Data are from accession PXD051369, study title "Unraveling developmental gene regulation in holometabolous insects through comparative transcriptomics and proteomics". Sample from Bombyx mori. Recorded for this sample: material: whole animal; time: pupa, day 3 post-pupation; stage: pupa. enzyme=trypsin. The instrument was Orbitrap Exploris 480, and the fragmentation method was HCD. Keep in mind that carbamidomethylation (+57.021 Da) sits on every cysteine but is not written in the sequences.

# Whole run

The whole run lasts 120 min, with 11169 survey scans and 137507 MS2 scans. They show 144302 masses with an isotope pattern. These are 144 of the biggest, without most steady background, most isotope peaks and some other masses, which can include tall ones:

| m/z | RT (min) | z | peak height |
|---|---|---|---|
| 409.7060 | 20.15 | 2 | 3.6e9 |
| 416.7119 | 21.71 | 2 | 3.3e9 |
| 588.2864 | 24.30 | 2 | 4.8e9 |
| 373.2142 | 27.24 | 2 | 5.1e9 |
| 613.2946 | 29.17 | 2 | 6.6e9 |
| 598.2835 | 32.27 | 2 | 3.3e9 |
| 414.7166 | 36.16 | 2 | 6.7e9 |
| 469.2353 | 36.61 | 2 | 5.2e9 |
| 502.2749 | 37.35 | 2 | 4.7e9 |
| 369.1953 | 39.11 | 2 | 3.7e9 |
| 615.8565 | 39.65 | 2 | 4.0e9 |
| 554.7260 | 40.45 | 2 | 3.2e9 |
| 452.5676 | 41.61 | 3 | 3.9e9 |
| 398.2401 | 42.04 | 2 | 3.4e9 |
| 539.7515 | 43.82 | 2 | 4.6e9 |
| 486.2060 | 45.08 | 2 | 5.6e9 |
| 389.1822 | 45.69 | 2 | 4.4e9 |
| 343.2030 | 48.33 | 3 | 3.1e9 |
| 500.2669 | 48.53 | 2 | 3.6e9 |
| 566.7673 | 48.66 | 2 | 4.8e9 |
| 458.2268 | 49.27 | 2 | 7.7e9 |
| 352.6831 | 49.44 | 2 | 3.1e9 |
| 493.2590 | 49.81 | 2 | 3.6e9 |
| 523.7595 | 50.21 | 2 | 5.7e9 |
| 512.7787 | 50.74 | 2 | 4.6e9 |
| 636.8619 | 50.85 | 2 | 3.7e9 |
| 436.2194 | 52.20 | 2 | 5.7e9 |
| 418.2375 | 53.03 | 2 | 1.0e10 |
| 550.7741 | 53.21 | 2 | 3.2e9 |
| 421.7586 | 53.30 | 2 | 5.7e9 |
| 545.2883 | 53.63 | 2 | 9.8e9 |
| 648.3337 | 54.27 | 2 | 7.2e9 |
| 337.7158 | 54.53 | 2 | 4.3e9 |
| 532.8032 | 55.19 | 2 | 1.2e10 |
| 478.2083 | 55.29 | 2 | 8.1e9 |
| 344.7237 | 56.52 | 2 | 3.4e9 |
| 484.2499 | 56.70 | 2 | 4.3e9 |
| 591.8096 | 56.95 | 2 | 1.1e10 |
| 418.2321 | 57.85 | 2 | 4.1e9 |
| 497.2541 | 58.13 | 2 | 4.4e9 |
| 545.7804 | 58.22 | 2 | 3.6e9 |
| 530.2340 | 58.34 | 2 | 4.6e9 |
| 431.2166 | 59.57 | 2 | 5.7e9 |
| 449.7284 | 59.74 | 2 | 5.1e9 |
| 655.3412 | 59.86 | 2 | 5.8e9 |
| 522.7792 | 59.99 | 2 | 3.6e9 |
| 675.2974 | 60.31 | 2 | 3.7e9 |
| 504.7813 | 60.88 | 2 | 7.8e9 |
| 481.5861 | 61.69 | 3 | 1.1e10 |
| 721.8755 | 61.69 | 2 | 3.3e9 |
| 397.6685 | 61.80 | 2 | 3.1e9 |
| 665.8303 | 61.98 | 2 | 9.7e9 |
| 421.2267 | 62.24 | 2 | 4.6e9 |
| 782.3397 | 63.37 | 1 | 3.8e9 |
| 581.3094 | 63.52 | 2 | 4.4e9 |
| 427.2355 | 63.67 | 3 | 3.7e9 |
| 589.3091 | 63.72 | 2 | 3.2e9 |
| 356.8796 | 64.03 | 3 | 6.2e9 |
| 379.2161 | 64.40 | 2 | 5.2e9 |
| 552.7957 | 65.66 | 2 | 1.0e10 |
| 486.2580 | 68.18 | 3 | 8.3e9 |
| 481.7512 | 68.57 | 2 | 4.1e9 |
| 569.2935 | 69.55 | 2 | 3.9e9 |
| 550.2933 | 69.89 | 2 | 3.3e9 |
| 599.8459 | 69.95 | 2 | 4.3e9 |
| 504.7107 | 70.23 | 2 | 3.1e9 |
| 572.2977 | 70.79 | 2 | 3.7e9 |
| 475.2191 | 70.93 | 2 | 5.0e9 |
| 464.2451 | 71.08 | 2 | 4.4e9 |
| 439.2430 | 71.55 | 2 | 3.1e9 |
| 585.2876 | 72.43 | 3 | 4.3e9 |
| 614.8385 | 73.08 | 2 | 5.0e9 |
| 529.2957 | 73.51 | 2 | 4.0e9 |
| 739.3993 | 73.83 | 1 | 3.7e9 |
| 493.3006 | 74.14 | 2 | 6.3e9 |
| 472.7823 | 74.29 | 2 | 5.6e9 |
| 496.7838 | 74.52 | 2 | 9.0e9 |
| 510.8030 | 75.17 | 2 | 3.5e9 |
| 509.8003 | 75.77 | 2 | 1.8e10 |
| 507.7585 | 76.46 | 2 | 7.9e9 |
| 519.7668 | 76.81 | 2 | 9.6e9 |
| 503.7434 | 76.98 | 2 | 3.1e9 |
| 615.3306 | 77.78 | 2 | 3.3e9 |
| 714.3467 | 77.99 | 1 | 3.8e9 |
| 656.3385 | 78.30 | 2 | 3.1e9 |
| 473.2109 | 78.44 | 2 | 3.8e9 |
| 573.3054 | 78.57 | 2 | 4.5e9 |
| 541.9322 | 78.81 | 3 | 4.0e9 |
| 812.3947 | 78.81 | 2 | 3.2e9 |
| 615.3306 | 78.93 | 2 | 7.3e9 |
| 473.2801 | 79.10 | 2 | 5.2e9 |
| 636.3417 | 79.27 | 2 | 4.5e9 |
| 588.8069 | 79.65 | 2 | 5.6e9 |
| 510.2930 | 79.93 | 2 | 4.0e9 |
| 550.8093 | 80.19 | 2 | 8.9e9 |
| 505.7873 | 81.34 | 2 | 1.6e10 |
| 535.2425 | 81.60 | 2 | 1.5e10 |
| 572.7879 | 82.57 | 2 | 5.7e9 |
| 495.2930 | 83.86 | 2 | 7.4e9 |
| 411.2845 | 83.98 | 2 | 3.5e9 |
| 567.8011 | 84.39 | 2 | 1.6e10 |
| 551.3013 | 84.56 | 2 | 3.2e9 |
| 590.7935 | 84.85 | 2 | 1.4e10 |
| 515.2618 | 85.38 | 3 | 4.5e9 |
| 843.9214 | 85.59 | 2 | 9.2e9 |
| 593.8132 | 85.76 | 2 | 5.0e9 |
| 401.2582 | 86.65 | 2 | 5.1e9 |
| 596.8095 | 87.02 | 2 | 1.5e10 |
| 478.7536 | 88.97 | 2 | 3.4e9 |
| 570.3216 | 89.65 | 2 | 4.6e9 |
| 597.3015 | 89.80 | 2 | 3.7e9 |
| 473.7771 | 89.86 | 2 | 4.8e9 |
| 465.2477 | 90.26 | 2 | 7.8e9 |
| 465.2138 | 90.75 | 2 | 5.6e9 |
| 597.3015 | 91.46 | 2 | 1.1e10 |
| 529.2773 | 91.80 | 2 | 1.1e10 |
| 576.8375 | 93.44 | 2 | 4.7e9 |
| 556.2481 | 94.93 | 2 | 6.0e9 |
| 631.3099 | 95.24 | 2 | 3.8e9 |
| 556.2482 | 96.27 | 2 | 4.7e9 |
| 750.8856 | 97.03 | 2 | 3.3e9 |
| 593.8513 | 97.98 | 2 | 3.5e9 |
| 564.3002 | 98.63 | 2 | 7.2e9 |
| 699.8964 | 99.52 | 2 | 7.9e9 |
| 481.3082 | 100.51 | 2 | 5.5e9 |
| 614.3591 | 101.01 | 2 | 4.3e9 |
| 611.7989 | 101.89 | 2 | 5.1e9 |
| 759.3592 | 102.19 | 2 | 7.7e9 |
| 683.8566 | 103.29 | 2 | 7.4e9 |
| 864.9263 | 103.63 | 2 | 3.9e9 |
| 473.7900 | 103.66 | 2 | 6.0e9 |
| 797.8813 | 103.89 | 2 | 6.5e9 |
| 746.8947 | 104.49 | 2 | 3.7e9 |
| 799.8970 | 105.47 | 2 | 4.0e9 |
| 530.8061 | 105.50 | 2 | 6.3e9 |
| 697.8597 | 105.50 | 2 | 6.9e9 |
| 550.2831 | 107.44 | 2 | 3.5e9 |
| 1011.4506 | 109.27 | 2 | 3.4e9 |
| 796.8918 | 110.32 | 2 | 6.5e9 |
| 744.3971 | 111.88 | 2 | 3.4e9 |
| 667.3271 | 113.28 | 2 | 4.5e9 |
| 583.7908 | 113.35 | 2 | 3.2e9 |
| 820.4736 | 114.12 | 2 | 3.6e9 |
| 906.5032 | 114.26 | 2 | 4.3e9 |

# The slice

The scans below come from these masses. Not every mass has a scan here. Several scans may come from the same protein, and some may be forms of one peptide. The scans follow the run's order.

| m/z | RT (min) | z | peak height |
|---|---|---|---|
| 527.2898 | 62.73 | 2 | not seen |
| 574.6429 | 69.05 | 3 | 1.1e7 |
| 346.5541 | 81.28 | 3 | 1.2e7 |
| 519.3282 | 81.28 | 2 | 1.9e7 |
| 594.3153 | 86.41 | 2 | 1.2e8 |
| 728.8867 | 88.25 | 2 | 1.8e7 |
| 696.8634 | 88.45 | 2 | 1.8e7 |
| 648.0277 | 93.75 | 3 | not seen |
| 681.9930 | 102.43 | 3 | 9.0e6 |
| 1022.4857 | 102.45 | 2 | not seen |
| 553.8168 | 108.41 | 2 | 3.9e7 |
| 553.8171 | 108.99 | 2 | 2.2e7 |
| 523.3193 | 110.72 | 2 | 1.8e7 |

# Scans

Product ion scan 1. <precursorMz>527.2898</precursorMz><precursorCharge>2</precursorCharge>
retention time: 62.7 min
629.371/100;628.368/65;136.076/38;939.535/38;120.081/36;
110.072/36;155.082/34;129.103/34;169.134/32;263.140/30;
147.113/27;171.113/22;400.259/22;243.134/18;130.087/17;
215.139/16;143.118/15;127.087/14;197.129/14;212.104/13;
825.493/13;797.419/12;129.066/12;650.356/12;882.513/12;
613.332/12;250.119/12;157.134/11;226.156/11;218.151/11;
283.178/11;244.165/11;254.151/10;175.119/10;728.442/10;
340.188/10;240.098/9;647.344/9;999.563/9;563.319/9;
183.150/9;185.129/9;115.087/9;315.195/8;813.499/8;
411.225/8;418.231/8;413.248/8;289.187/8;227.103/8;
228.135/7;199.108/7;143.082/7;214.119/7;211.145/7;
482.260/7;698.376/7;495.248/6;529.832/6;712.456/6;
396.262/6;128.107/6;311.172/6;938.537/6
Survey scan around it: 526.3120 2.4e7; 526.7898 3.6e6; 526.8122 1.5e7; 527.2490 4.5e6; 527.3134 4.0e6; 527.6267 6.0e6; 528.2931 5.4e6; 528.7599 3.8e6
ID: unidentified
Part of the spectrum fits: LGGPVPLEAAK [z=2] - y1 147.113, b2 171.113, y2 218.151, b3 228.135, y3 289.187, y4 418.231, y6 628.368, y10 938.537

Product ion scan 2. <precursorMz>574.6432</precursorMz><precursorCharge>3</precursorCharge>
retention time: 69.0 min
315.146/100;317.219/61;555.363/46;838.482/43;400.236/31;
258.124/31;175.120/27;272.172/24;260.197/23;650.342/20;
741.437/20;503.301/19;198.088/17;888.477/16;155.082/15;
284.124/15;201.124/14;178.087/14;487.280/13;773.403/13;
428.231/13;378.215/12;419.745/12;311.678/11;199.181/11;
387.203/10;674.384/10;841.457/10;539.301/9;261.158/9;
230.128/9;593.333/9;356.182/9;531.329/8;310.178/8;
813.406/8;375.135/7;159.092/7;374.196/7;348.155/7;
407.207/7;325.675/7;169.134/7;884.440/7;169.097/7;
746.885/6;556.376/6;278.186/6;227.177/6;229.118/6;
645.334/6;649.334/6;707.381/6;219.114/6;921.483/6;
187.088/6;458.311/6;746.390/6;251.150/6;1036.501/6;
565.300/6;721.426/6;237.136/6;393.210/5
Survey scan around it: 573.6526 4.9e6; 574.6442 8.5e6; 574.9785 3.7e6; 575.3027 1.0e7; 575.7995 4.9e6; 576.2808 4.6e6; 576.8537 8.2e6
ID: HVHLYYAPGEPAVLR
Chance of being right: 99%
Protein: Multidrug resistance-associated protein lethal(2)03659 (A0A8R2M0Z3)
Fragment assignments:
| m/z | ion |
|---|---|
| 175.120 | y1 |
| 458.311 | y4 |
| 555.363 | y5 |
| 278.186 | y5^2+ |
| 838.482 | y8 |
| 419.745 | y8^2+ |
| 237.136 | b2 |
| 374.196 | b3 |
| 487.280 | b4 |
| 650.342 | b5 |
| 325.675 | b5^2+ |
| 813.406 | b6 |
| 407.207 | b6^2+ |
| 884.440 | b7 |
| 356.182 | b3-18 |
| 284.124 | int. PGE |

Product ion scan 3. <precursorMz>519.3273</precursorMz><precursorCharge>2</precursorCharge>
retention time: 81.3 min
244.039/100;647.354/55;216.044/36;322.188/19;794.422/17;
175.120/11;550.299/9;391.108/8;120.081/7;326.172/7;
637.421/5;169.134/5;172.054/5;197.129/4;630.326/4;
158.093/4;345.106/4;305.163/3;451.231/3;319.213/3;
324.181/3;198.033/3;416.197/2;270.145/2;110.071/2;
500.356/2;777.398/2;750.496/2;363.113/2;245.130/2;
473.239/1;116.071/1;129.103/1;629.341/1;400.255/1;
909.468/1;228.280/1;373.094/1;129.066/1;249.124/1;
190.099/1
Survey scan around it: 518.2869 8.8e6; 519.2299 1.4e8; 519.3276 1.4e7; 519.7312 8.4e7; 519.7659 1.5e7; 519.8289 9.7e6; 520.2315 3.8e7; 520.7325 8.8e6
ID: SSLLHVLLR
Chance of being right: 90%
Protein: Multidrug resistance-associated protein lethal(2)03659 (A0A8R2M0Z3)
Fragment assignments:
| m/z | ion |
|---|---|
| 175.120 | y1 |
| 500.356 | y4 |
| 637.421 | y5 |
| 319.213 | y5^2+ |
| 750.496 | y6 |
| 158.093 | y1-17 |
| 270.145 | b3-18 |
| 110.071 | imm. H |

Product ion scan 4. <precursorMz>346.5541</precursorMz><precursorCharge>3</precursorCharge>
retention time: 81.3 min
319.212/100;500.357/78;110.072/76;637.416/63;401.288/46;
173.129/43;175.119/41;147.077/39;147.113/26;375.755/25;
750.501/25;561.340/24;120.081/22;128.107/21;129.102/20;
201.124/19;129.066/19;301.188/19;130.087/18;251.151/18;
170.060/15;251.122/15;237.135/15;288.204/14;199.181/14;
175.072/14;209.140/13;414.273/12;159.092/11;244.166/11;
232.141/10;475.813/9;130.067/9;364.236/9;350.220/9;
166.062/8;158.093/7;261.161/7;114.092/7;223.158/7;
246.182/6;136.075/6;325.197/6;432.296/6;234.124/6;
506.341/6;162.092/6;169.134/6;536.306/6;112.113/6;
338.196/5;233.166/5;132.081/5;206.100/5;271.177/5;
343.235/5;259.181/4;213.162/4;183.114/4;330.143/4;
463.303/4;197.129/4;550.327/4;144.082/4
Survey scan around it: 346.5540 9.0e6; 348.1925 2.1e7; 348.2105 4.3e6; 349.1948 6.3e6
Same neutral mass as scan 3, in a different charge state and at about the same time. The peaks in common include scan 3's y1, y4, y5, y5^2+ and y6.
ID: SSLLHVLLR
Chance of being right: 99%
Protein: Multidrug resistance-associated protein lethal(2)03659 (A0A8R2M0Z3)
Fragment assignments:
| m/z | ion |
|---|---|
| 175.119 | y1 |
| 288.204 | y2 |
| 401.288 | y3 |
| 500.357 | y4 |
| 637.416 | y5 |
| 319.212 | y5^2+ |
| 750.501 | y6 |
| 375.755 | y6^2+ |
| 432.296 | y7^2+ |
| 475.813 | y8^2+ |
| 175.072 | b2 |
| 158.093 | y1-17 |
| 271.177 | y2-17 |
| 147.077 | a2 |
| 173.129 | int. SL-28 |
| 183.114 | int. SL-18 |
| 201.124 | int. SL |
| 209.140 | int. HV-28 |
| 213.162 | int. VL |
| 223.158 | int. LH-28 |
| 237.135 | int. HV |
| 251.151 | int. LH |
| 350.220 | int. LHV |
| 364.236 | int. LLH |
| 463.303 | int. LLHV |
| 110.072 | imm. H |

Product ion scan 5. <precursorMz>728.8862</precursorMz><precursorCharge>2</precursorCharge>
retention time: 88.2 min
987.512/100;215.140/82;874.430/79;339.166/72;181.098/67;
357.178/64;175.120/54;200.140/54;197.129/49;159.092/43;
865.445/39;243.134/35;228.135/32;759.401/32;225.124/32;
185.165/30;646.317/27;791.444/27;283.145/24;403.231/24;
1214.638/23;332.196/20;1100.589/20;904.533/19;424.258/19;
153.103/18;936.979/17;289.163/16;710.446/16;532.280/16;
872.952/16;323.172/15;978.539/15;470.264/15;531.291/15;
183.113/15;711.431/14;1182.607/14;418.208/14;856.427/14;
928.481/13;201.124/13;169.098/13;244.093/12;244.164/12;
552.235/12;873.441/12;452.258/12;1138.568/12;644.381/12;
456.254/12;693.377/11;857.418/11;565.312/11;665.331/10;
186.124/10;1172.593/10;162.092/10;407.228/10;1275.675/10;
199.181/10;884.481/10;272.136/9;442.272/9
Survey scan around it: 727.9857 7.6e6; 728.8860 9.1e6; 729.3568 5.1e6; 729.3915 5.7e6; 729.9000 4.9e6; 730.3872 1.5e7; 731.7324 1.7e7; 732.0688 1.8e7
ID: EINILDINEANAK
Chance of being right: 99%
Protein: Alcohol dehydrogenase (A0A8R2QYS0)
Fragment assignments:
| m/z | ion |
|---|---|
| 332.196 | y3 |
| 403.231 | y4 |
| 532.280 | y5 |
| 646.317 | y6 |
| 759.401 | y7 |
| 874.430 | y8 |
| 987.512 | y9 |
| 1100.589 | y10 |
| 1214.638 | y11 |
| 243.134 | b2 |
| 357.178 | b3 |
| 470.264 | b4 |
| 200.140 | y2-18 |
| 201.124 | y2-17 |
| 225.124 | b2-18 |
| 339.166 | b3-18 |
| 215.140 | a2 |
| 228.135 | int. IN |
| 244.093 | int. NE |

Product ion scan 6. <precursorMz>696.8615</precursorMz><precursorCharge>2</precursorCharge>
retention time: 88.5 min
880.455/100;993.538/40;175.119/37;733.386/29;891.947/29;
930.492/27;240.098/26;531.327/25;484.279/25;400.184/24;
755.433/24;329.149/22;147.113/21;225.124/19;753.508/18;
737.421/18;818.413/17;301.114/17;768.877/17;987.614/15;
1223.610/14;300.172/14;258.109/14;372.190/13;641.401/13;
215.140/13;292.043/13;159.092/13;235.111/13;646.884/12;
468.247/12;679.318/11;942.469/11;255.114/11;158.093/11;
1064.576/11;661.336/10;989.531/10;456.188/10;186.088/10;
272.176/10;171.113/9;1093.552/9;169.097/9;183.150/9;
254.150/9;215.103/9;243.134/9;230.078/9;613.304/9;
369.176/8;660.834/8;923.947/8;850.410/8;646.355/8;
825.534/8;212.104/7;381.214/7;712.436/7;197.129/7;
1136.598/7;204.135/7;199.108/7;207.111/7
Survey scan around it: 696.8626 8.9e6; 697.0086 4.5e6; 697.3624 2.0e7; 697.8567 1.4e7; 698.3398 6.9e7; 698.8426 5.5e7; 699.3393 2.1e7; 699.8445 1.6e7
ID: VDNAIFSDVGLSR
Chance of being right: 99%
Protein: Multidrug resistance-associated protein lethal(2)03659 (A0A8R2M0Z3)
Fragment assignments:
| m/z | ion |
|---|---|
| 175.119 | y1 |
| 531.327 | y5 |
| 646.355 | y6 |
| 733.386 | y7 |
| 880.455 | y8 |
| 993.538 | y9 |
| 1064.576 | y10 |
| 215.103 | b2 |
| 329.149 | b3 |
| 400.184 | b4 |
| 158.093 | y1-17 |
| 372.190 | a4 |
| 301.114 | int. DNA |

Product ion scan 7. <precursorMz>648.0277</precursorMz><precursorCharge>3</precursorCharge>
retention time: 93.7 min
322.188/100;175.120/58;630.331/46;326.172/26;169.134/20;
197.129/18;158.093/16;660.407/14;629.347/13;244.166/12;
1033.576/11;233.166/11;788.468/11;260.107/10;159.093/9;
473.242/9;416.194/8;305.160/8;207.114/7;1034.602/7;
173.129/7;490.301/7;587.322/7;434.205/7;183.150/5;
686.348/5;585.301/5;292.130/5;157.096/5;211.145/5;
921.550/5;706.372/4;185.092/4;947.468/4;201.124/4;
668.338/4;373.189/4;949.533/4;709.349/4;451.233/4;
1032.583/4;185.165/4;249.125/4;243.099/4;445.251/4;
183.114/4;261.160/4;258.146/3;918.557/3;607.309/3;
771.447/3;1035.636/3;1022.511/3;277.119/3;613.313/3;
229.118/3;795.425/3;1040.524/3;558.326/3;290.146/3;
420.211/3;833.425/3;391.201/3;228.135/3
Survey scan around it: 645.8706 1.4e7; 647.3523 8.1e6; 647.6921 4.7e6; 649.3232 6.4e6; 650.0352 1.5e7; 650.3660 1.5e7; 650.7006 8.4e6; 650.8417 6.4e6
ID: SPVFSHLNASLQGITTIR as its M+1 isotope
Chance of being right: 75%
Alternatives: something unlisted 25%
Protein: Multidrug resistance-associated protein lethal(2)03659 (A0A8R2M0Z3), if the peptide is right
Fragment assignments:
| m/z | ion |
|---|---|
| 175.120 | y1 |
| 490.301 | y4 |
| 660.407 | y6 |
| 788.468 | y7 |
| 185.092 | b2 |
| 1040.524 | b10 |
| 158.093 | y1-17 |
| 322.188 | y6-17^2+ |
| 771.447 | y7-17 |
| 1022.511 | b10-18 |
| 157.096 | a2 |

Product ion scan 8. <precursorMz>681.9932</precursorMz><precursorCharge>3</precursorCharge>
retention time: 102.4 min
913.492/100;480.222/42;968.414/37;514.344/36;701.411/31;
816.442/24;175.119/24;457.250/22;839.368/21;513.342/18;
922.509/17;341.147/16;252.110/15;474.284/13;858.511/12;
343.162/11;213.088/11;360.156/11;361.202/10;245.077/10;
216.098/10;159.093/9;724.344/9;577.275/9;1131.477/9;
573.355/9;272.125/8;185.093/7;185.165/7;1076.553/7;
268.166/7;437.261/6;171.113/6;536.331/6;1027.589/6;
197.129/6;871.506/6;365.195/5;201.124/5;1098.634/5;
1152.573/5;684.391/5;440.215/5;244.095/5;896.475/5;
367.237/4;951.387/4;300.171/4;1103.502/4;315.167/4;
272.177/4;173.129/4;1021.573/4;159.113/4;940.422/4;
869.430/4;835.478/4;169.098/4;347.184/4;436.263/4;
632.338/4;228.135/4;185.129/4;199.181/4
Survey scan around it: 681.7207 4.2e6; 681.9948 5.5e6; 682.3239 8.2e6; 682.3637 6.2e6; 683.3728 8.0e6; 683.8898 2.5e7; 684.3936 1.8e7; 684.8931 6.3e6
ID: HNLDPFDEYPDQVLWR
Chance of being right: 99%
Protein: Multidrug resistance-associated protein lethal(2)03659 (A0A8R2M0Z3)
Fragment assignments:
| m/z | ion |
|---|---|
| 175.119 | y1 |
| 361.202 | y2 |
| 474.284 | y3 |
| 573.355 | y4 |
| 701.411 | y5 |
| 816.442 | y6 |
| 913.492 | y7 |
| 457.250 | y7^2+ |
| 1076.553 | y8 |
| 252.110 | b2 |
| 365.195 | b3 |
| 480.222 | b4 |
| 577.275 | b5 |
| 724.344 | b6 |
| 839.368 | b7 |
| 968.414 | b8 |
| 1131.477 | b9 |
| 684.391 | y5-17 |
| 347.184 | b3-18 |
| 951.387 | b8-17 |
| 940.422 | a8 |
| 185.093 | int. DP-28 |
| 213.088 | int. DP |
| 216.098 | int. DQ-28 |
| 228.135 | int. NL |
| 244.095 | int. DQ |
| 245.077 | int. DE |
| 272.177 | int. LW-28 |
| 300.171 | int. LW |
| 341.147 | int. PDQ |
| 343.162 | int. NLD |
| 360.156 | int. DPF |
| 440.215 | int. NLDP |
| 159.093 | imm. W |

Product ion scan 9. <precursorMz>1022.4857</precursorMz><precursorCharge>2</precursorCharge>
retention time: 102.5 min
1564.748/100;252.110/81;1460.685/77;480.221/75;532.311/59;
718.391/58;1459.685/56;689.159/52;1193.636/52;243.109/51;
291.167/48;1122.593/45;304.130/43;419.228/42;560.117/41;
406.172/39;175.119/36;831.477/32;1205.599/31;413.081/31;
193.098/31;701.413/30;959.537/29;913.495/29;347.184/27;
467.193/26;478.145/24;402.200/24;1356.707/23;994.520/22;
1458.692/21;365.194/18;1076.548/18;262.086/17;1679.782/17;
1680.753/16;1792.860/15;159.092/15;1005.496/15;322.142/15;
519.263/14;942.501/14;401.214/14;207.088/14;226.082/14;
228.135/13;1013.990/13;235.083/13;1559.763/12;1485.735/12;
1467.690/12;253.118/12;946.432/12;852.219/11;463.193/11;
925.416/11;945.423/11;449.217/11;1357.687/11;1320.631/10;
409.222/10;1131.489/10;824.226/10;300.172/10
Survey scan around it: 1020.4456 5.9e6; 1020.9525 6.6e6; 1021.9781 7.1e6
The same neutral mass as scan 8, at another charge and at about the same time. The peaks in common include that scan's b2, b3, b4, b9, y1, y5, y7 and y8.
ID: HNLDPFDEYPDQVLWR
Chance of being right: 99%
Protein: Multidrug resistance-associated protein lethal(2)03659 (A0A8R2M0Z3)
Fragment assignments:
| m/z | ion |
|---|---|
| 175.119 | y1 |
| 701.413 | y5 |
| 913.495 | y7 |
| 1076.548 | y8 |
| 1205.599 | y9 |
| 1320.631 | y10 |
| 1467.690 | y11 |
| 1564.748 | y12 |
| 1679.782 | y13 |
| 1792.860 | y14 |
| 252.110 | b2 |
| 365.194 | b3 |
| 480.221 | b4 |
| 1131.489 | b9 |
| 235.083 | b2-17 |
| 347.184 | b3-18 |
| 463.193 | b4-17 |
| 159.092 | imm. W |

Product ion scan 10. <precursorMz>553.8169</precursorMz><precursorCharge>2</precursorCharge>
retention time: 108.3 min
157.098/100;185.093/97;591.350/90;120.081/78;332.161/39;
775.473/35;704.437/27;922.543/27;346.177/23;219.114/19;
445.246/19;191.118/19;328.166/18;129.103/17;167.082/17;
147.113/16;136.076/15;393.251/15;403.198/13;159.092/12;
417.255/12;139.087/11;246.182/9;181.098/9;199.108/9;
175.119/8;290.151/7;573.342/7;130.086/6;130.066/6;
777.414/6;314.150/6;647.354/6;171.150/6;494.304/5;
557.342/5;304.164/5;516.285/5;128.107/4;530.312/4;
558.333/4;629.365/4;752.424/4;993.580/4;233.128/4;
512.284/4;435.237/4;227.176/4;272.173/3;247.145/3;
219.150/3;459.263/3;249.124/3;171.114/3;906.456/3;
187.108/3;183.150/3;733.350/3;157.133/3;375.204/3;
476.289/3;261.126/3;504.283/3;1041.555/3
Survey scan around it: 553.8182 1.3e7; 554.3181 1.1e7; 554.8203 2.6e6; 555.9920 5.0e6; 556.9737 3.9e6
ID: [+42.0106]-AAFALPTFVK
Chance of being right: 85%
Alternatives: something unlisted 15%
Protein: Spermidine synthase (101742094, A0A8R2AL29)
Fragment assignments:
| m/z | ion |
|---|---|
| 147.113 | y1 |
| 246.182 | y2 |
| 393.251 | y3 |
| 494.304 | y4 |
| 591.350 | y5 |
| 704.437 | y6 |
| 775.473 | y7 |
| 922.543 | y8 |
| 993.580 | y9 |
| 185.093 | b2 |
| 332.161 | b3 |
| 403.198 | b4 |
| 516.285 | b5 |
| 129.103 | y1-18 |
| 130.086 | y1-17 |
| 476.289 | y4-18 |
| 573.342 | y5-18 |
| 167.082 | b2-18 |
| 314.150 | b3-18 |
| 157.098 | a2 |
| 304.164 | a3 |
| 375.204 | a4 |
| 171.114 | int. PT-28 |
| 181.098 | int. PT-18 |
| 191.118 | int. AF-28 |
| 199.108 | int. PT |
| 219.114 | int. AF |
| 219.150 | int. FV-28 |
| 247.145 | int. FV |
| 249.124 | int. TF |
| 290.151 | int. AFA |
| 328.166 | int. PTF-18 |
| 346.177 | int. PTF |
| 445.246 | int. PTFV |
| 459.263 | int. LPTF |
| 120.081 | imm. F |

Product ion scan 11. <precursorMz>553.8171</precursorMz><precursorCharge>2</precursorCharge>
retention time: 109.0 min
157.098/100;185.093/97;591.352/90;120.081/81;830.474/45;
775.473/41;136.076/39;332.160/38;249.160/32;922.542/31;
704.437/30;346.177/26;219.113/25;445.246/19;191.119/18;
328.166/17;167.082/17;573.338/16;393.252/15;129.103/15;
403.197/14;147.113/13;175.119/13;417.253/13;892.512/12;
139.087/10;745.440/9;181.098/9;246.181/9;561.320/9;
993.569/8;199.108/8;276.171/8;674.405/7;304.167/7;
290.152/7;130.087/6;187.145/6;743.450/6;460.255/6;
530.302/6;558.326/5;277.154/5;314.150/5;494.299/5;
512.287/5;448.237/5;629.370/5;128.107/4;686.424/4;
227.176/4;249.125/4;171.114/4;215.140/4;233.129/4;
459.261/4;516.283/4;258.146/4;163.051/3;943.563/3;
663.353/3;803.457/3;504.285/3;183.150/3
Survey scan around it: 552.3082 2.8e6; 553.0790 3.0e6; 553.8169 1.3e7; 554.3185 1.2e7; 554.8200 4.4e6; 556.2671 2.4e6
The same precursor as scan 10. The peaks in common include that scan's y1, y2, y3, y4, y5, y6, y7 and y8.
ID: [+42.0106]-AAFALPTFVK
Chance of being right: 85%
Alternatives: something unlisted 15%
Protein: Spermidine synthase (101742094, A0A8R2AL29)
Fragment assignments:
| m/z | ion |
|---|---|
| 147.113 | y1 |
| 246.181 | y2 |
| 393.252 | y3 |
| 494.299 | y4 |
| 591.352 | y5 |
| 704.437 | y6 |
| 775.473 | y7 |
| 922.542 | y8 |
| 185.093 | b2 |
| 332.160 | b3 |
| 403.197 | b4 |
| 516.283 | b5 |
| 129.103 | y1-18 |
| 130.087 | y1-17 |
| 573.338 | y5-18 |
| 686.424 | y6-18 |
| 167.082 | b2-18 |
| 314.150 | b3-18 |
| 157.098 | a2 |
| 304.167 | a3 |
| 171.114 | int. PT-28 |
| 181.098 | int. PT-18 |
| 191.119 | int. AF-28 |
| 199.108 | int. PT |
| 219.113 | int. AF |
| 249.125 | int. TF |
| 290.152 | int. AFA |
| 328.166 | int. PTF-18 |
| 346.177 | int. PTF |
| 445.246 | int. PTFV |
| 459.261 | int. LPTF |
| 120.081 | imm. F |

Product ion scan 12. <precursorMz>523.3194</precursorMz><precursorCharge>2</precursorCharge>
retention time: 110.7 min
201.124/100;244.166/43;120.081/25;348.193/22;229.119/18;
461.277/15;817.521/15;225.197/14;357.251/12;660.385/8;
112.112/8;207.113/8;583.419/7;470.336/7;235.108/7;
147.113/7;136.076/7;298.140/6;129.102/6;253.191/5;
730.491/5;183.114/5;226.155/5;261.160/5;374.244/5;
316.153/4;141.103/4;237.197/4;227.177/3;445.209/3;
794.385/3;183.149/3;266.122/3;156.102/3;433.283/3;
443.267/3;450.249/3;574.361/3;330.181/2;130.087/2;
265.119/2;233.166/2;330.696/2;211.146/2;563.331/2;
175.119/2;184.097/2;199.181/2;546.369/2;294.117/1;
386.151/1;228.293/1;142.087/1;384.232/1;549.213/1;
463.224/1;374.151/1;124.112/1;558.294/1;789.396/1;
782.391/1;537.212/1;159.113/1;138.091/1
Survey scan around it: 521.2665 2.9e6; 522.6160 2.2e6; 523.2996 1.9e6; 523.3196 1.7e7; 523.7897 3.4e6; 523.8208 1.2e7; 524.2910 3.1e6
ID: DLSFIILPK
Chance of being right: 99%
Protein: Multidrug resistance-associated protein lethal(2)03659 (A0A8R2M0Z3)
Fragment assignments:
| m/z | ion |
|---|---|
| 147.113 | y1 |
| 244.166 | y2 |
| 357.251 | y3 |
| 470.336 | y4 |
| 583.419 | y5 |
| 730.491 | y6 |
| 817.521 | y7 |
| 229.119 | b2 |
| 316.153 | b3 |
| 463.224 | b4 |
| 129.102 | y1-18 |
| 130.087 | y1-17 |
| 226.155 | y2-18 |
| 298.140 | b3-18 |
| 445.209 | b4-18 |
| 558.294 | b5-18 |
| 201.124 | a2 |
| 183.149 | int. LP-28 |
| 199.181 | int. II-28 |
| 207.113 | int. SF-28 |
| 211.146 | int. LP |
| 227.177 | int. II |
| 233.166 | int. FI-28 |
| 235.108 | int. SF |
| 261.160 | int. FI |
| 330.181 | int. LSF-18 |
| 348.193 | int. LSF |
| 374.244 | int. FII |
| 461.277 | int. LSFI |
| 120.081 | imm. F |

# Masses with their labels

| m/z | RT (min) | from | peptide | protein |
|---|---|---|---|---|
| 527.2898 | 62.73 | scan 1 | unassigned | - |
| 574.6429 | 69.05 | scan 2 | HVHLYYAPGEPAVLR | Multidrug resistance-associated protein lethal(2)03659 (A0A8R2M0Z3) |
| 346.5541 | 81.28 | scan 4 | SSLLHVLLR | Multidrug resistance-associated protein lethal(2)03659 (A0A8R2M0Z3) |
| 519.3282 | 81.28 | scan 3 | SSLLHVLLR | Multidrug resistance-associated protein lethal(2)03659 (A0A8R2M0Z3) |
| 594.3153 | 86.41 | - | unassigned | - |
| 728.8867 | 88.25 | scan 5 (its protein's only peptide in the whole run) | EINILDINEANAK | Alcohol dehydrogenase (A0A8R2QYS0) (rests on one peptide) |
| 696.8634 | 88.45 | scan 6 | VDNAIFSDVGLSR | Multidrug resistance-associated protein lethal(2)03659 (A0A8R2M0Z3) |
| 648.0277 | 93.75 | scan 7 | SPVFSHLNASLQGITTIR as its M+1 isotope (uncertain) | Multidrug resistance-associated protein lethal(2)03659 (A0A8R2M0Z3), if the peptide is right |
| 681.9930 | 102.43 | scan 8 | HNLDPFDEYPDQVLWR | Multidrug resistance-associated protein lethal(2)03659 (A0A8R2M0Z3) |
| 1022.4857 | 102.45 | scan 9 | HNLDPFDEYPDQVLWR | Multidrug resistance-associated protein lethal(2)03659 (A0A8R2M0Z3) |
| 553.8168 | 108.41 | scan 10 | [+42.0106]-AAFALPTFVK | Spermidine synthase (A0A8R2AL29) |
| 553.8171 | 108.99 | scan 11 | [+42.0106]-AAFALPTFVK | Spermidine synthase (A0A8R2AL29) |
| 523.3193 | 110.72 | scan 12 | DLSFIILPK | Multidrug resistance-associated protein lethal(2)03659 (A0A8R2M0Z3) |

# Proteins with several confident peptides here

- Scans 2, 3, 4, 6, 8, 9 and 12: 5 peptides of Multidrug resistance-associated protein lethal(2)03659 (A0A8R2M0Z3). These scans cover residues 557-565, 877-889, 1175-1198 and 1263-1278 of its 1432 residues. Scan 7 may belong here too.